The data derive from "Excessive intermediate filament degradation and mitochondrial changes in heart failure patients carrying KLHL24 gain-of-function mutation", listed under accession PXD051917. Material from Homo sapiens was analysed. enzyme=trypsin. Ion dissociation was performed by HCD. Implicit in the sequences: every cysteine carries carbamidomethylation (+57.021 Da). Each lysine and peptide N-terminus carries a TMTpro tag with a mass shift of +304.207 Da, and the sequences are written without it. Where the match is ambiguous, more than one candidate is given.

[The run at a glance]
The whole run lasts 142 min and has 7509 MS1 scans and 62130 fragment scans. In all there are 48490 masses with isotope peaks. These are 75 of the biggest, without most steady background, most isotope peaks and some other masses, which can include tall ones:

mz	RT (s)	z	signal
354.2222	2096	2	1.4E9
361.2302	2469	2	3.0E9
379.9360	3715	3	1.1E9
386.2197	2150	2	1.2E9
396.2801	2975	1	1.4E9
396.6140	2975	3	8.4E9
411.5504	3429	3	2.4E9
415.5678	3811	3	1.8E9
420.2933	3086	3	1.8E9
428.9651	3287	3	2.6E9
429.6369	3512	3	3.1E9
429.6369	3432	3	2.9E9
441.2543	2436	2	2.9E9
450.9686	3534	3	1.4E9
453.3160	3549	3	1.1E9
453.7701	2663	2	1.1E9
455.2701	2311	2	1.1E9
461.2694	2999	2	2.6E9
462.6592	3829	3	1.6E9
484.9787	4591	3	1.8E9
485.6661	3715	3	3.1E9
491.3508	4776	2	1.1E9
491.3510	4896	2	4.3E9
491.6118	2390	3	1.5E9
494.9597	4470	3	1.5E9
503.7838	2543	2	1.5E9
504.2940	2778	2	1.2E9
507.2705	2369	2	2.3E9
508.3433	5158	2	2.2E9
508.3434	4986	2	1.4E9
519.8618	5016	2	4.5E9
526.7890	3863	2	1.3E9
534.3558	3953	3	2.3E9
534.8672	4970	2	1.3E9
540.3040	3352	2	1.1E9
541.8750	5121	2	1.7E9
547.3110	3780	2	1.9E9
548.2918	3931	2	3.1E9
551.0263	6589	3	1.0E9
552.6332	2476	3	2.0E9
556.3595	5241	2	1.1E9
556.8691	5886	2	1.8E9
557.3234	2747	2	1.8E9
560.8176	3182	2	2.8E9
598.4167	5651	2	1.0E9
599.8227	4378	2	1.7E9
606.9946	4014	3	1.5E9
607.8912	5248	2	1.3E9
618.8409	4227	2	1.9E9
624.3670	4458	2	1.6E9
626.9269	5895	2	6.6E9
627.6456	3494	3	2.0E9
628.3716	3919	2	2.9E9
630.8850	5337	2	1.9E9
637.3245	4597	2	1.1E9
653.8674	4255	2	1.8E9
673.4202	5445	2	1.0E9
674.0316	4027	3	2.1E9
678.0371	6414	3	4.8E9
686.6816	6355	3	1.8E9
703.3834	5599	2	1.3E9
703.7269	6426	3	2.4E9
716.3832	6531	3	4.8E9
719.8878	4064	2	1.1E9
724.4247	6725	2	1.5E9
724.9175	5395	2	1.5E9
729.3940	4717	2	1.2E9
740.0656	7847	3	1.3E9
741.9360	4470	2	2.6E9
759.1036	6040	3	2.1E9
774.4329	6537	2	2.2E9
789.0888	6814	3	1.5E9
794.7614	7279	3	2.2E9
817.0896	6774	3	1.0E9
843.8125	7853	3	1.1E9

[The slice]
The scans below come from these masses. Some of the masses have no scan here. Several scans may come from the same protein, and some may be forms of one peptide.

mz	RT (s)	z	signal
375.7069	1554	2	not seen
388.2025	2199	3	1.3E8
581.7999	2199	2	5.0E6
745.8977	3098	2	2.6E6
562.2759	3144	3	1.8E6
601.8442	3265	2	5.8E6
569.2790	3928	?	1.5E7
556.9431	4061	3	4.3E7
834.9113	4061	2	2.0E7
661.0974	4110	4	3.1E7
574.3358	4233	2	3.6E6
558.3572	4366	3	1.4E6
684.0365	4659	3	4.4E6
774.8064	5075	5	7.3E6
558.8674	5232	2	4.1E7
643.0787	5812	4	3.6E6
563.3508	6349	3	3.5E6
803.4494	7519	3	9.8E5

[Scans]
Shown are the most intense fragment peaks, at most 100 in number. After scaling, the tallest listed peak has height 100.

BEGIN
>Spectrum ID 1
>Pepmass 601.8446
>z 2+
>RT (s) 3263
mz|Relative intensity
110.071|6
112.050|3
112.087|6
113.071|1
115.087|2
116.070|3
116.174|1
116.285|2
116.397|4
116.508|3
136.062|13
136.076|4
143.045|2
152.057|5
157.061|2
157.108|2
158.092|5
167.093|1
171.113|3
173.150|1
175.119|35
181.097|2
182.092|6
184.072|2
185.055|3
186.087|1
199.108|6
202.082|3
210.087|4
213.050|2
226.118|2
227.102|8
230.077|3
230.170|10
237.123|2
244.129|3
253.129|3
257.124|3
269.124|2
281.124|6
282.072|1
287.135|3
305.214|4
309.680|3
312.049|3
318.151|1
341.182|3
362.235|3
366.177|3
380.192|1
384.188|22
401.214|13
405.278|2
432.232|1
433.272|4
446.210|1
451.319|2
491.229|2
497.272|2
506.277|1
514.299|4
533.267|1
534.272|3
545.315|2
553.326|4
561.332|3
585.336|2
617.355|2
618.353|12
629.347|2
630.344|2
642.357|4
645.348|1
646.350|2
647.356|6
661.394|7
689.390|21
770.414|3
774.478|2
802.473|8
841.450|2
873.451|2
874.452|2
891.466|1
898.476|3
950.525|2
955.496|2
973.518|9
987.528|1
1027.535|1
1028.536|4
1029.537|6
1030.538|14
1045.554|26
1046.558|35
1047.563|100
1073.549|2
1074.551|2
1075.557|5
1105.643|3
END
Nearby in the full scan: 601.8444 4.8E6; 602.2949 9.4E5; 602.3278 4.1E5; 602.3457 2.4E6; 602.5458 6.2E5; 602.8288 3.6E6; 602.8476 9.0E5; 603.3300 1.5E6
Shortlist:
- GAQGALPER [99%]
Protein: Death-inducer obliterator 1 (DIDO1, Q9BTC0)
Ions assigned: immonium R-NH3 at 112.087; y1-H2O at 157.108; y1-NH3 at 158.092; y1 at 175.119; int AQG at 257.124; y2-NH3 at 287.135; tag ion at 305.214; b1 at 362.235; y3-NH3 at 384.188; y3 at 401.214; a2 at 405.278; b2 at 433.272; y4-NH3 at 497.272; y4 at 514.299; b3 at 561.332; y5 at 585.336; b4 at 618.353; y6 at 642.357; a5 at 661.394; b5 at 689.390; y7 at 770.414; a6 at 774.478; b6 at 802.473; y8 at 841.450

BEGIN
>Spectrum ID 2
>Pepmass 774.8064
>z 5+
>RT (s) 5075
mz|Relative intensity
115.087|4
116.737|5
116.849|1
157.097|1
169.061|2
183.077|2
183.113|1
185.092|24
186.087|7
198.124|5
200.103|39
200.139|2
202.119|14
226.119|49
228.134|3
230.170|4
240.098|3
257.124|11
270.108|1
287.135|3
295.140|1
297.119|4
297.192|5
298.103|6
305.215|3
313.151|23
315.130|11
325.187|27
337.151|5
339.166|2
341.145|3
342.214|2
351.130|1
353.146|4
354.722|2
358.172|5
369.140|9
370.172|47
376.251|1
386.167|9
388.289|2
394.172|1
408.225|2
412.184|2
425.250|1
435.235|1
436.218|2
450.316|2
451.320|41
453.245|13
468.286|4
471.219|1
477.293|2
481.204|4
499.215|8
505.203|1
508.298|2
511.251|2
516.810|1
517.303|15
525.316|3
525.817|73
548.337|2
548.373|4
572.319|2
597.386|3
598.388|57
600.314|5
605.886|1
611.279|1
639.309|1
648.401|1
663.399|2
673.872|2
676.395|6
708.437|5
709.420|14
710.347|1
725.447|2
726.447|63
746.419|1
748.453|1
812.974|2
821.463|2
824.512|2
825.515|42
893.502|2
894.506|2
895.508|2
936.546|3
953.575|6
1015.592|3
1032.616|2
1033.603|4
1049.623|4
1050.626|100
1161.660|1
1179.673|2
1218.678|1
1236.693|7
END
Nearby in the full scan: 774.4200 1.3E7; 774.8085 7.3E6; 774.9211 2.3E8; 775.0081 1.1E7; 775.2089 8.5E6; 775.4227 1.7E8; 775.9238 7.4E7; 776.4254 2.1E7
Shortlist:
- ATAQPPTETGESSQAEENIEAVDETKPK [90%]
Protein: Neuromodulin (GAP43, P17677)
Ions assigned: tag ion at 305.215; b1 at 376.251; y1 at 451.320; b3 at 548.337; y2 at 548.373; y5(2+) at 605.886; a4 at 648.401; y6(2+) at 663.399; b4 at 676.395; y8(2+) at 748.453; y9(2+) at 812.974

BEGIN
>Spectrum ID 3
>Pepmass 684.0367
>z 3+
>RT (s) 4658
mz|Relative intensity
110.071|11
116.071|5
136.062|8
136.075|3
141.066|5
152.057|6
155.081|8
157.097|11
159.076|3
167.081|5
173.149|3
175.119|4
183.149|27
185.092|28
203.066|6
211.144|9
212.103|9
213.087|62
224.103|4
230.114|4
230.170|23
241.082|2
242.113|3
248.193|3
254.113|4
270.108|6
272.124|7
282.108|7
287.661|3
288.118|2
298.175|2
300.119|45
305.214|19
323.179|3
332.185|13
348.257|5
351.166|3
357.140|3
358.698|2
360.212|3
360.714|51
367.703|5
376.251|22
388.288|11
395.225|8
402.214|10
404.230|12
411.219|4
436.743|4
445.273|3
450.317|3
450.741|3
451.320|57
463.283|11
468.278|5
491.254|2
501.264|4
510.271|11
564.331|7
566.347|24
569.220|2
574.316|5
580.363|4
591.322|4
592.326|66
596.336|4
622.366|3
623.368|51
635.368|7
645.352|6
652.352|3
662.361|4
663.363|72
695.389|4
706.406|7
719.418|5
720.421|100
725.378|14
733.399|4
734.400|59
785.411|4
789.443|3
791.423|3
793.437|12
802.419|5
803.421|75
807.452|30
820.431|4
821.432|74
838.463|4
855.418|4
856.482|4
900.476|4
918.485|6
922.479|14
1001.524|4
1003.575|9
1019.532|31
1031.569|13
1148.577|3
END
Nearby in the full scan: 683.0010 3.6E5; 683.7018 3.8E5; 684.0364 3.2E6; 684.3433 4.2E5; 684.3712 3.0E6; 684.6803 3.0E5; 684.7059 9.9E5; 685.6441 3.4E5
Shortlist:
- ASEAASPLPDSPGDK [99%]
Protein: Tensin-3 (TNS3, Q68CZ2)
Ions assigned: int AS-H2O at 141.066; int PG at 155.081; int SP-CO at 157.097; int AS at 159.076; int SP-H2O at 167.081; int PL-CO at 183.149; int SP at 185.092; int DS at 203.066; int PL at 211.144; int AAS-H2O at 212.103; int PD at 213.087; int SPG-H2O at 224.103; int AAS at 230.114; int SPG at 242.113; int EAA-H2O at 254.113; int PGD at 270.108; int EAA at 272.124; int PDS-H2O at 282.108; int SEA at 288.118; int SPL at 298.175; int PDS at 300.119; tag ion at 305.214; a1 at 348.257; int DSPG at 357.140; y4(2+) at 360.714; b1 at 376.251; y5-H2O(2+) at 395.225; y5(2+) at 404.230; b2-H2O at 445.273; y1 at 451.320; b2 at 463.283; y7-H2O(2+) at 501.264; y7(2+) at 510.271; a3 at 564.331; y2 at 566.347; int PDSPGD at 569.220; b3-H2O at 574.316; b3 at 592.326; y3 at 623.368; a4 at 635.368; b4-H2O at 645.352; b4 at 663.363; a5 at 706.406; y4 at 720.421; b5 at 734.400; y13-H2O(2+) at 785.411; y5-H2O at 789.443; a6 at 793.437; b6-H2O at 803.421; y5 at 807.452; b6 at 821.432; b7-H2O at 900.476; b7 at 918.485; y6 at 922.479; y7-H2O at 1001.524; a8 at 1003.575; y7 at 1019.532; b8 at 1031.569

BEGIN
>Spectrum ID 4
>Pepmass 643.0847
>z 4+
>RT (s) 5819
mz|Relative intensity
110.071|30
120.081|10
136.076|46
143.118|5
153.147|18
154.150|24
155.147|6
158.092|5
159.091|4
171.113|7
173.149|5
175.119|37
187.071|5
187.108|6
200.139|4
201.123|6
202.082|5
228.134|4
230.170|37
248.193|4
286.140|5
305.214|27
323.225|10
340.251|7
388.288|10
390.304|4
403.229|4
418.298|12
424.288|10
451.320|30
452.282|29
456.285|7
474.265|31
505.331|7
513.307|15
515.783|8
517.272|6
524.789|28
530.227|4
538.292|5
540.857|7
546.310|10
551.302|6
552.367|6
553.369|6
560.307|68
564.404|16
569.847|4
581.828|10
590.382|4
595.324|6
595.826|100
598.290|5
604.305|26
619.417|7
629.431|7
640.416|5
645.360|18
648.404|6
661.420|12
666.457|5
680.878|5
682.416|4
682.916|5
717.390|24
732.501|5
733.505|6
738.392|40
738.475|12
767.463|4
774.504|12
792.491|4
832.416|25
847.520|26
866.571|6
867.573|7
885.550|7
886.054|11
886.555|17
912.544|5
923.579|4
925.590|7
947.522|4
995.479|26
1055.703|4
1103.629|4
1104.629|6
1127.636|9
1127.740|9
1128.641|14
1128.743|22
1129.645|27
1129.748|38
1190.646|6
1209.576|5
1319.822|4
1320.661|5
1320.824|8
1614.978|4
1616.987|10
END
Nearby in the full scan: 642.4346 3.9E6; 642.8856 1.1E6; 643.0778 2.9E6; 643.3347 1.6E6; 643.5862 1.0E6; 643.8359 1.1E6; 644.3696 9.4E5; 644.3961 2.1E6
Shortlist:
- RGTGGVDTAAVADVYDISNIDR [99%]
Protein: Creatine kinase S-type, mitochondrial (CKMT2, P17540)
Ions assigned: immonium Y at 136.076; y1-NH3 at 158.092; y1 at 175.119; int VAD at 286.140; tag ion at 305.214; y3 at 403.229; b7(2+) at 474.265; b8-H2O(2+) at 515.783; y4 at 517.272; b8(2+) at 524.789; b9-H2O(2+) at 551.302; b9(2+) at 560.307; b10(2+) at 595.826; y5 at 604.305; b11(2+) at 645.360; b12(2+) at 680.878; y6 at 717.390; b13(2+) at 738.392; y7 at 832.416; b7 at 947.522; y8 at 995.479; b10 at 1190.646; y10 at 1209.576

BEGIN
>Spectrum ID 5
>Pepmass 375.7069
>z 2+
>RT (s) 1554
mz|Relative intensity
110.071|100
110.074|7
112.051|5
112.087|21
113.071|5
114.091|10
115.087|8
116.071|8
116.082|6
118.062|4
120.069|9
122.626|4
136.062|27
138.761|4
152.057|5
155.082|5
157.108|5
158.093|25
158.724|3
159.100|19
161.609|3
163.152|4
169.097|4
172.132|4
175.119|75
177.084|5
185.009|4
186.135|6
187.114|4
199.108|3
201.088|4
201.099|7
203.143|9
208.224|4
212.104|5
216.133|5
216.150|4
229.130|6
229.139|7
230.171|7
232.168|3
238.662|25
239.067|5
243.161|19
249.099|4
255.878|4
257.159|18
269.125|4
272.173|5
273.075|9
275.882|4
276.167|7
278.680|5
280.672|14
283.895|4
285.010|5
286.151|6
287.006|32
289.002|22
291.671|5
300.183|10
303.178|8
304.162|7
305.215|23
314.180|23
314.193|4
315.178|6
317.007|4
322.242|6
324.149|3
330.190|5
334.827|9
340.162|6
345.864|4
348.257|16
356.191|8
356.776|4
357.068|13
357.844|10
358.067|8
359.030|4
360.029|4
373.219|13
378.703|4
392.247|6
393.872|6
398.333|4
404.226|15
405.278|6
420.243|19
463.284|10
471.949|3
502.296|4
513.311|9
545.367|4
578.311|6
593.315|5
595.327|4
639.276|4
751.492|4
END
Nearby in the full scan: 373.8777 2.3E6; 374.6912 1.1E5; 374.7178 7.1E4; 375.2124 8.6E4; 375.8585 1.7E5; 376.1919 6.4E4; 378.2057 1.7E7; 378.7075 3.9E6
Shortlist: unidentified

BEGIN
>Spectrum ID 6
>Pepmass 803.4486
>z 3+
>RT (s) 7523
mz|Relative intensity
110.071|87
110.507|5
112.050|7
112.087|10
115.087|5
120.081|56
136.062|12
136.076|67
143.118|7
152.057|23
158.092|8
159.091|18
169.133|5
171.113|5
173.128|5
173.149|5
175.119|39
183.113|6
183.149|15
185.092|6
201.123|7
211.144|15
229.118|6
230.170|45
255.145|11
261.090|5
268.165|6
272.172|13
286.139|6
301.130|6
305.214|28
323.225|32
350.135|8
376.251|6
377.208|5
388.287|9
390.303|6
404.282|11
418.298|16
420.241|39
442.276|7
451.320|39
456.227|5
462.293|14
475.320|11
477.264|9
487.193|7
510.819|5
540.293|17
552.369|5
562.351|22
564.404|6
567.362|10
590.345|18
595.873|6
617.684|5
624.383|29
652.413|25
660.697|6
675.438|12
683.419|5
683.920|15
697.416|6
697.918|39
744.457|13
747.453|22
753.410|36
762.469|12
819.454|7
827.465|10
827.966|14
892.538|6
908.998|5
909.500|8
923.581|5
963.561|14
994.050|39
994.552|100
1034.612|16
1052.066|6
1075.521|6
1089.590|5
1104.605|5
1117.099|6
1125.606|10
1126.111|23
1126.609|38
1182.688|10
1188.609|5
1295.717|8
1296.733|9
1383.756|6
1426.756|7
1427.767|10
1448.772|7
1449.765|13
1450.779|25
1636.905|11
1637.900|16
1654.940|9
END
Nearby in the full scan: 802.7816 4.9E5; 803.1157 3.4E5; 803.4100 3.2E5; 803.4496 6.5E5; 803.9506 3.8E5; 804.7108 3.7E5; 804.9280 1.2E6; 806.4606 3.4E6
Shortlist: no confident match

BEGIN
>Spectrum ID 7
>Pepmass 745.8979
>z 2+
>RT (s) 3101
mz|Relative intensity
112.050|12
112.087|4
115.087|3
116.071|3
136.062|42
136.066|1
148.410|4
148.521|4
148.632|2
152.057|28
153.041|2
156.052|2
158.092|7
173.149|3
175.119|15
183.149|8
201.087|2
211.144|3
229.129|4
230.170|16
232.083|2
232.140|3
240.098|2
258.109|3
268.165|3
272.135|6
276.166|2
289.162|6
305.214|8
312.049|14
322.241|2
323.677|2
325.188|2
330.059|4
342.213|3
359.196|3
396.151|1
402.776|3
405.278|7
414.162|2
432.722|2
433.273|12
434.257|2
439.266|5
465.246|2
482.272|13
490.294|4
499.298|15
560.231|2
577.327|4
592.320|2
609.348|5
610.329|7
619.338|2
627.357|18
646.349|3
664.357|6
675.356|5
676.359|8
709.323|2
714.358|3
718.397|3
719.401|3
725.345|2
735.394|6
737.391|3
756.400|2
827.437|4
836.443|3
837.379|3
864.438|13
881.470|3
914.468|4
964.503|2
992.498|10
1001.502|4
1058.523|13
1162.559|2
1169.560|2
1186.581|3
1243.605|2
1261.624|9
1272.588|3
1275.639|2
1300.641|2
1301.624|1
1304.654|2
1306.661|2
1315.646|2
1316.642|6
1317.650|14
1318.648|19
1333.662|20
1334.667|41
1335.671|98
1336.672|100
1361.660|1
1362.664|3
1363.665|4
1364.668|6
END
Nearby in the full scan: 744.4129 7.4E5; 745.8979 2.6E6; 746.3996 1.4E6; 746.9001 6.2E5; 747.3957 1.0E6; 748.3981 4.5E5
Shortlist:
- QGSSAEQPLGGR [99%]
Protein: Tensin-3 (TNS3, Q68CZ2)
Ions assigned: immonium R-NH3 at 112.087; y1-NH3 at 158.092; y1 at 175.119; y2 at 232.140; int PLG at 268.165; y3-NH3 at 272.135; y3 at 289.162; tag ion at 305.214; int PLGG at 325.188; a1 at 405.278; b1 at 433.273; y5-NH3 at 482.272; b2 at 490.294; y5 at 499.298; b3 at 577.327; y6-NH3 at 610.329; y6 at 627.357; b4-H2O at 646.349; b4 at 664.357; b5 at 735.394; parent-NH3(2+) at 737.391; y7 at 756.400; y8 at 827.437; a6 at 836.443; b6 at 864.438; y9 at 914.468; a7 at 964.503; b7 at 992.498; y10 at 1001.502; y11 at 1058.523

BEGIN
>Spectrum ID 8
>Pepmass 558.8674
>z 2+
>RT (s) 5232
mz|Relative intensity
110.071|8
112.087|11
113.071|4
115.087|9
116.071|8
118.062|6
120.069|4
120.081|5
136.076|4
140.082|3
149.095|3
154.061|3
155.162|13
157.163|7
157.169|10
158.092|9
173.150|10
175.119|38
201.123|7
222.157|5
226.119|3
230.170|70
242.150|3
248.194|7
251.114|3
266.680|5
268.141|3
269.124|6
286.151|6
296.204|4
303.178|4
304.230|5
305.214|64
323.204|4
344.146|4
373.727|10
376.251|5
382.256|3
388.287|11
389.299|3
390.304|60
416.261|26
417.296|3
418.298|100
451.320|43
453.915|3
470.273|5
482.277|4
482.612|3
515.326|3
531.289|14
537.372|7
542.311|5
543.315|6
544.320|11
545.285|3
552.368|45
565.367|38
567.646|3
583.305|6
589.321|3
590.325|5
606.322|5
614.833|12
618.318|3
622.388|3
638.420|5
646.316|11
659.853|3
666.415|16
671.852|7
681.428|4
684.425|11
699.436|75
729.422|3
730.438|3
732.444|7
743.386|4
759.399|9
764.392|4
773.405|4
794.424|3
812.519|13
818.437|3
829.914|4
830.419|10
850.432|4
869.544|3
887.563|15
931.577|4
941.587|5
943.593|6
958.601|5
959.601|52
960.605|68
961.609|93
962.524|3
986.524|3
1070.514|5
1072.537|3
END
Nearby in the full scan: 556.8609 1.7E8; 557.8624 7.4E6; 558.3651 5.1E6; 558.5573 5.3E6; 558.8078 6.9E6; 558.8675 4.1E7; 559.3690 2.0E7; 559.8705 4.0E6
Shortlist: unassigned
Several fragments fit a peptide of similar m/z: ARVDVERDNLLDDLQR (4+, m/z 558.56): y1 at 175.119; y2 at 303.178; y3 at 416.261; y4 at 531.289; y5 at 646.316; y6 at 759.399; y8 at 986.524

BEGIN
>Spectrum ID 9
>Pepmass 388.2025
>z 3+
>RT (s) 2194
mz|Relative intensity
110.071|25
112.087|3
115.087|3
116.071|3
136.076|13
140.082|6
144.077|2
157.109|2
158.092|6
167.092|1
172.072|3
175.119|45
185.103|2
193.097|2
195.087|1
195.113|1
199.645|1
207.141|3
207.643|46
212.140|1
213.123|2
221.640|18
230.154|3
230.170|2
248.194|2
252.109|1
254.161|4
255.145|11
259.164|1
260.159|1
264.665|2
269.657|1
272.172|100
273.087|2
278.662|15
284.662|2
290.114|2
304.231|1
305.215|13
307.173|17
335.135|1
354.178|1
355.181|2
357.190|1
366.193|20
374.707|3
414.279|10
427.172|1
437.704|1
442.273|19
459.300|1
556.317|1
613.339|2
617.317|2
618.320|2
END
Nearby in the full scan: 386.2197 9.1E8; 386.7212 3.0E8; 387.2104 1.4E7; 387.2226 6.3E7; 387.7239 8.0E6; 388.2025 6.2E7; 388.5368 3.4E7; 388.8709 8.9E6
Shortlist:
- HNGYDPR [90%]
Protein: Creatine kinase S-type, mitochondrial (CKMT2, P17540) (or a close relative)
Ions assigned: immonium H at 110.071; immonium R-NH3 at 112.087; immonium Y at 136.076; int NG-CO at 144.077; y1-H2O at 157.109; y1-NH3 at 158.092; int NG at 172.072; y1 at 175.119; b1(2+) at 221.640; y2-H2O at 254.161; y2-NH3 at 255.145; b2-H2O(2+) at 269.657; y2 at 272.172; b2(2+) at 278.662; tag ion at 305.215; b3(2+) at 307.173; int NGY at 335.135; a1 at 414.279; b5-NH3(2+) at 437.704; b1 at 442.273; b2 at 556.317; b3 at 613.339

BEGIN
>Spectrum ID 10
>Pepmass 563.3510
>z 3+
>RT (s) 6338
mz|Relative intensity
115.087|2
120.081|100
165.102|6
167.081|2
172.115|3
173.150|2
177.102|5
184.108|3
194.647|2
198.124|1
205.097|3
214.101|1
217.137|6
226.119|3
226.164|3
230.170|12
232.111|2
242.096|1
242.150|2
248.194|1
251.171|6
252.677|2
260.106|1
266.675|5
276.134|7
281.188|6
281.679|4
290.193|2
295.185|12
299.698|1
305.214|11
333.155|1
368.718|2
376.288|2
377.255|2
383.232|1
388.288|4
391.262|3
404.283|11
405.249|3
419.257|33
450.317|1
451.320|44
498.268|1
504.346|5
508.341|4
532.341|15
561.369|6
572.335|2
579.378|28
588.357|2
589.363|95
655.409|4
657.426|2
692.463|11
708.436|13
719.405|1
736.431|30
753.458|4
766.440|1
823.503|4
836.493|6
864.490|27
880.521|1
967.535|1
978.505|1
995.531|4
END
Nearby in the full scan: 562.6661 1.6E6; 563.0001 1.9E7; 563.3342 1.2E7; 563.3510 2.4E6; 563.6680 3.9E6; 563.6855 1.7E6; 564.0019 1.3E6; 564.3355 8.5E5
Shortlist:
- VPPPLPQFGK [98%]
Protein: Creatine kinase S-type, mitochondrial (CKMT2, P17540)
Ions assigned: immonium F at 120.081; y1(2+) at 226.164; tag ion at 305.214; int QFG at 333.155; a1 at 376.288; b1 at 404.283; int PPPL at 405.249; y1 at 451.320; y2 at 508.341; y3 at 655.409; y4-NH3 at 766.440; y5 at 880.521
Probably mixed in: NLGFQMLQK (3+, m/z 563.00): b2 at 532.341; y2 at 579.378; b3 at 589.363; y3 at 692.463; b4 at 736.431; y4 at 823.503; b5 at 864.490; b6 at 995.531

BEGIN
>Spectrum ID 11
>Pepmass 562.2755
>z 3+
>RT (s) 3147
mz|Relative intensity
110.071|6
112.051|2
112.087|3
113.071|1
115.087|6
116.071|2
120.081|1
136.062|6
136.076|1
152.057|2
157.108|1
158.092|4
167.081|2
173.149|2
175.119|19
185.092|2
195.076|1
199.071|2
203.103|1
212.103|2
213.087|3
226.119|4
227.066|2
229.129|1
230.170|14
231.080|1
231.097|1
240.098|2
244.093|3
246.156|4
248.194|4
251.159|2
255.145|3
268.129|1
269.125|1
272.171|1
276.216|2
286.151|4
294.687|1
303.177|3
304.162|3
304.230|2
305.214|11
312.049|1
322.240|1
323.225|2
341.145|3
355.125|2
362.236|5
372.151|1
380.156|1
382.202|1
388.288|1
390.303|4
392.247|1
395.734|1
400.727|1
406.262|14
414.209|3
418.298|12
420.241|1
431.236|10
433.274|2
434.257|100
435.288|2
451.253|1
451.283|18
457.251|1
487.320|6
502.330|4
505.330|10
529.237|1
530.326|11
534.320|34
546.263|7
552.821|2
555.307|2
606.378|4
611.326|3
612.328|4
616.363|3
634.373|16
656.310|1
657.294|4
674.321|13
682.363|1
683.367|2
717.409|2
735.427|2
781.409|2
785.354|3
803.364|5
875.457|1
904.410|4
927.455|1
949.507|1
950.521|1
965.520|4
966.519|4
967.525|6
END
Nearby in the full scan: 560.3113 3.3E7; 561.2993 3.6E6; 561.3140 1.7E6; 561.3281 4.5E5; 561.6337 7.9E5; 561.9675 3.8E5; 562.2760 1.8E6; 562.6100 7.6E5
Shortlist:
- LSEM[Oxidation]TEQDQQR [99%]
Protein: Creatine kinase S-type, mitochondrial (CKMT2, P17540)
Ions assigned: immonium R-NH3 at 112.087; y1-H2O at 157.108; y1-NH3 at 158.092; y1 at 175.119; y2-NH3 at 286.151; y2 at 303.177; tag ion at 305.214; int QDQ at 372.151; a1 at 390.303; y3-NH3 at 414.209; b1 at 418.298; y3 at 431.236; b2-H2O at 487.320; b2 at 505.330; y4-NH3 at 529.237; y4 at 546.263; a3 at 606.378; b3-H2O at 616.363; b3 at 634.373; y5-H2O at 656.310; y5-NH3 at 657.294; y5 at 674.321; b4-CH4SO at 717.409; b4 at 781.409; y6-H2O at 785.354; y6 at 803.364; y7 at 904.410

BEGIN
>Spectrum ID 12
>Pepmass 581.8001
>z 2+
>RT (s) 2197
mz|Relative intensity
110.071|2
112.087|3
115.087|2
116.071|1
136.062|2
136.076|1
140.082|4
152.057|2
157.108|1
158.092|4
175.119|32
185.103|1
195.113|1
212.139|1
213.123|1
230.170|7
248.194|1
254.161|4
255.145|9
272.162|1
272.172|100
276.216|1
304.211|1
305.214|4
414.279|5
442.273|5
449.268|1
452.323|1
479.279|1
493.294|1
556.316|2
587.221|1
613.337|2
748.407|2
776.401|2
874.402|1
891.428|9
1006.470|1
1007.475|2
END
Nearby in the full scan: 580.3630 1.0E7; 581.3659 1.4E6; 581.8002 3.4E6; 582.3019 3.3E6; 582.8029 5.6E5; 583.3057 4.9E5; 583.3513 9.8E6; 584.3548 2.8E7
Same neutral mass as scan 9, in a different charge state and at about the same time. Recurring here: that scan's b1, b2, b3, y1 and y2.
Shortlist:
- HNGYDPR [99%]
Protein: Creatine kinase S-type, mitochondrial (CKMT2, P17540) (or a close relative)
Ions assigned: immonium H at 110.071; immonium R-NH3 at 112.087; immonium Y at 136.076; y1-H2O at 157.108; y1-NH3 at 158.092; y1 at 175.119; y2-H2O at 254.161; y2-NH3 at 255.145; y2 at 272.172; tag ion at 305.214; a1 at 414.279; b1 at 442.273; b2 at 556.316; b3 at 613.337; a4 at 748.407; b4 at 776.401; b5-NH3 at 874.402; b5 at 891.428

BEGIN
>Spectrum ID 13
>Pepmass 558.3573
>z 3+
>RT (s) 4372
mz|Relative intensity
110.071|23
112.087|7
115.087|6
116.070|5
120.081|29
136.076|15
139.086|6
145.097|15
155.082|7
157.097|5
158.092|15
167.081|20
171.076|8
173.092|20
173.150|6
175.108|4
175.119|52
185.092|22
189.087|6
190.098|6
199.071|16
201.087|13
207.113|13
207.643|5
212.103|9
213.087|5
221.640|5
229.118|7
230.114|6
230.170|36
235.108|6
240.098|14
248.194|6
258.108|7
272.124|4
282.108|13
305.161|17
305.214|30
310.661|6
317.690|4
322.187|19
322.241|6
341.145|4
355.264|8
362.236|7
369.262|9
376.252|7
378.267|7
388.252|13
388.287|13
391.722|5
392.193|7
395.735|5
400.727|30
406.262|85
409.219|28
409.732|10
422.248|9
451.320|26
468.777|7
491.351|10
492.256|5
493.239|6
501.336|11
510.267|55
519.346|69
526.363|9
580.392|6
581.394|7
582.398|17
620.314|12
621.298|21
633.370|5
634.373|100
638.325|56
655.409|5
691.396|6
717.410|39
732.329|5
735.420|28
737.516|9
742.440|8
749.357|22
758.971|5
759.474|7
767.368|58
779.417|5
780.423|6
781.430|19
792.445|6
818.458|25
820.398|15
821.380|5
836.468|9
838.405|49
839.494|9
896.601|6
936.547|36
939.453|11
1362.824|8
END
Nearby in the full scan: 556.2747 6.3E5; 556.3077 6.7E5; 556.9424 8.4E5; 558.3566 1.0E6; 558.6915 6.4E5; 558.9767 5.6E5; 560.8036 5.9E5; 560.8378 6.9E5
Shortlist:
- KPPSGFK [90%]
Protein: Death-inducer obliterator 1 (DIDO1, Q9BTC0) (or a close relative)
Ions assigned: immonium F at 120.081; tag ion at 305.214; b1(2+) at 369.262; y1 at 451.320; y6(2+) at 468.777; y3 at 655.409; b1 at 737.516; y4 at 742.440; y5 at 839.494; y6 at 936.547
Probably mixed in: TIDTTAEQTSFR (3+, m/z 558.63): y1 at 175.119; y2 at 322.187; y3 at 409.219; y4 at 510.267; b2 at 519.346; b3 at 634.373; y5 at 638.325; b4 at 735.420; y6 at 767.368; b5 at 836.468; y7 at 838.405; y8 at 939.453

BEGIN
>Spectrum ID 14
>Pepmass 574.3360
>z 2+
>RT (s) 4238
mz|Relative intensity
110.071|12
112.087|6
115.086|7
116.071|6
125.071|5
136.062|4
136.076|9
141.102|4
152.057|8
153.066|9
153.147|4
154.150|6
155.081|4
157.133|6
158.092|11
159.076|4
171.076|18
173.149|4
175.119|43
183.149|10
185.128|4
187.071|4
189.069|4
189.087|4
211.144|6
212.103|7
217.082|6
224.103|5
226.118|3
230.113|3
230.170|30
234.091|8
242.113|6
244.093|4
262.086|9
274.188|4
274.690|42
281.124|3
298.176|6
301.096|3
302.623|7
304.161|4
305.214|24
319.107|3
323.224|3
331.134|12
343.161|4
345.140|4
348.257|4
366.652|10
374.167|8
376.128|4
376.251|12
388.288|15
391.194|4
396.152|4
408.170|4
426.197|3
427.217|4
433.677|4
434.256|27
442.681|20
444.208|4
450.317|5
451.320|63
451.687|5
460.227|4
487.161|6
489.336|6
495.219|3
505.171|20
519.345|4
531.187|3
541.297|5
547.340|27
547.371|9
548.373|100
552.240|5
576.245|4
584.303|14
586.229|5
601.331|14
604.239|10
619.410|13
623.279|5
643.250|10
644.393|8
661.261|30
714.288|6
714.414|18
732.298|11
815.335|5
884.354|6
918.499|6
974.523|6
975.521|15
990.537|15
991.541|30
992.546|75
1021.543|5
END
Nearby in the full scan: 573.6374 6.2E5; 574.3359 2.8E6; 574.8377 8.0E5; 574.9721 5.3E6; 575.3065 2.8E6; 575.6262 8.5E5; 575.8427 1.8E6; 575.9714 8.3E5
Shortlist:
- EIPISER [99%]
Protein: Tectonin beta-propeller repeat-containing protein 2 (TECPR2, O15040)
Ions assigned: immonium R-NH3 at 112.087; y1-NH3 at 158.092; y1 at 175.119; y2 at 304.161; tag ion at 305.214; y3-NH3 at 374.167; y3 at 391.194; b1 at 434.256; a2 at 519.345; b2 at 547.340; y5-NH3 at 584.303; y5 at 601.331; b3 at 644.393; y6 at 714.414

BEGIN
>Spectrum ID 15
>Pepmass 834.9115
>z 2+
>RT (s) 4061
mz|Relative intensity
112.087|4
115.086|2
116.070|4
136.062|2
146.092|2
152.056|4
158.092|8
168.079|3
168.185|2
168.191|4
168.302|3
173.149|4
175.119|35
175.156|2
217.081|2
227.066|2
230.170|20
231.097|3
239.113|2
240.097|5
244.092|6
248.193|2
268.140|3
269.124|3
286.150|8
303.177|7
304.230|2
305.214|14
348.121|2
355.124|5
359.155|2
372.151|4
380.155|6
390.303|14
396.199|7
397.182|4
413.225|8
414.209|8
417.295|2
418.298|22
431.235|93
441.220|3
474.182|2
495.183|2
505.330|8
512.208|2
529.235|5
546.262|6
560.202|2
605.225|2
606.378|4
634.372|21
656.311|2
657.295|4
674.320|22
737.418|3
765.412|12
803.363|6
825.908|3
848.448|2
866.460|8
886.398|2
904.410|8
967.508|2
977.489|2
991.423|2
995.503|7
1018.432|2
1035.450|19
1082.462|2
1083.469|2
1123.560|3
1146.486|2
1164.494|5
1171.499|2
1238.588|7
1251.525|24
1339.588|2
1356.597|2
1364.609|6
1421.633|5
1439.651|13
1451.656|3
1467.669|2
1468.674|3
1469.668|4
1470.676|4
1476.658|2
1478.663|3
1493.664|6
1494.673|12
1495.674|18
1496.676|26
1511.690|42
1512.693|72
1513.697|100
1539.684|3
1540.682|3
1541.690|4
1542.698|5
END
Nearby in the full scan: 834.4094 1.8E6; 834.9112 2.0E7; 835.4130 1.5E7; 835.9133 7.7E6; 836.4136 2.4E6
Relative to scan 11, the neutral mass is about 16.00 Da lighter. Recurring here: that scan's b3, y1, y2, y3, y4, y5, y6 and y7. Moved by the same mass: that scan's b4 to 765.412.
Shortlist:
- LSEMTEQDQQR [99%]
Protein: Creatine kinase S-type, mitochondrial (CKMT2, P17540)
Ions assigned: immonium R-NH3 at 112.087; y1-NH3 at 158.092; y1 at 175.119; int SE at 217.081; int TE at 231.097; int QD at 244.092; y2-NH3 at 286.150; y2 at 303.177; tag ion at 305.214; int SEM at 348.121; int TEQ at 359.155; int QDQ at 372.151; a1 at 390.303; y3-H2O at 413.225; y3-NH3 at 414.209; b1 at 418.298; y3 at 431.235; int TEQD at 474.182; b2 at 505.330; y4-NH3 at 529.235; y4 at 546.262; a3 at 606.378; b3 at 634.372; y5-H2O at 656.311; y5-NH3 at 657.295; y5 at 674.320; a4 at 737.418; b4 at 765.412; y6 at 803.363; parent-H2O(2+) at 825.908; b5-H2O at 848.448; b5 at 866.460; y7-H2O at 886.398; y7 at 904.410; a6 at 967.508; b6-H2O at 977.489; b6 at 995.503; y8-NH3 at 1018.432; y8 at 1035.450; b7 at 1123.560; y9-H2O at 1146.486; y9 at 1164.494; b8 at 1238.588; y10 at 1251.525

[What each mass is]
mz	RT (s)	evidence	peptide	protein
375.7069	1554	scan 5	unassigned	-
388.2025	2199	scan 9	HNGYDPR	CKMT2 (or a close relative)
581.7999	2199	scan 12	HNGYDPR	CKMT2 (or a close relative)
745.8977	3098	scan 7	QGSSAEQPLGGR	TNS3
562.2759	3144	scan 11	LSEM[Oxidation]TEQDQQR	CKMT2
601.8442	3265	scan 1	GAQGALPER	DIDO1
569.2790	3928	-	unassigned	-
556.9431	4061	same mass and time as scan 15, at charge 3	LSEMTEQDQQR	CKMT2
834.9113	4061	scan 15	LSEMTEQDQQR	CKMT2
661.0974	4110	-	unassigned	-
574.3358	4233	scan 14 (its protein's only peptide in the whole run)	EIPISER	TECPR2 (rests on one peptide)
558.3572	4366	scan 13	KPPSGFK	DIDO1 (or a close relative)
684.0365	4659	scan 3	ASEAASPLPDSPGDK	TNS3
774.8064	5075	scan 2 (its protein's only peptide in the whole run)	ATAQPPTETGESSQAEENIEAVDETKPK	GAP43 (rests on one peptide)
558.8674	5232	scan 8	unassigned	-
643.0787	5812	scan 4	RGTGGVDTAAVADVYDISNIDR	CKMT2
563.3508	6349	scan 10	VPPPLPQFGK	CKMT2
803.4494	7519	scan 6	unassigned	-

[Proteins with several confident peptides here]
- Scans 1 and 13: 2 peptides of Death-inducer obliterator 1 (DIDO1, Q9BTC0). These scans cover residues 585-591 and 1585-1593 of its 2240 residues. 1 of the peptides could also come from a close relative.
- Scans 3 and 7: 2 peptides of Tensin-3 (TNS3, Q68CZ2). These scans cover residues 760-771 and 1144-1158 of its 1445 residues.
- Scans 4, 9, 10, 11, 12 and 15: 4 peptides of Creatine kinase S-type, mitochondrial (CKMT2, P17540). These scans cover residues 131-137, 210-220, 354-375 and 409-418 of its 419 residues. 1 of the peptides could also come from a close relative.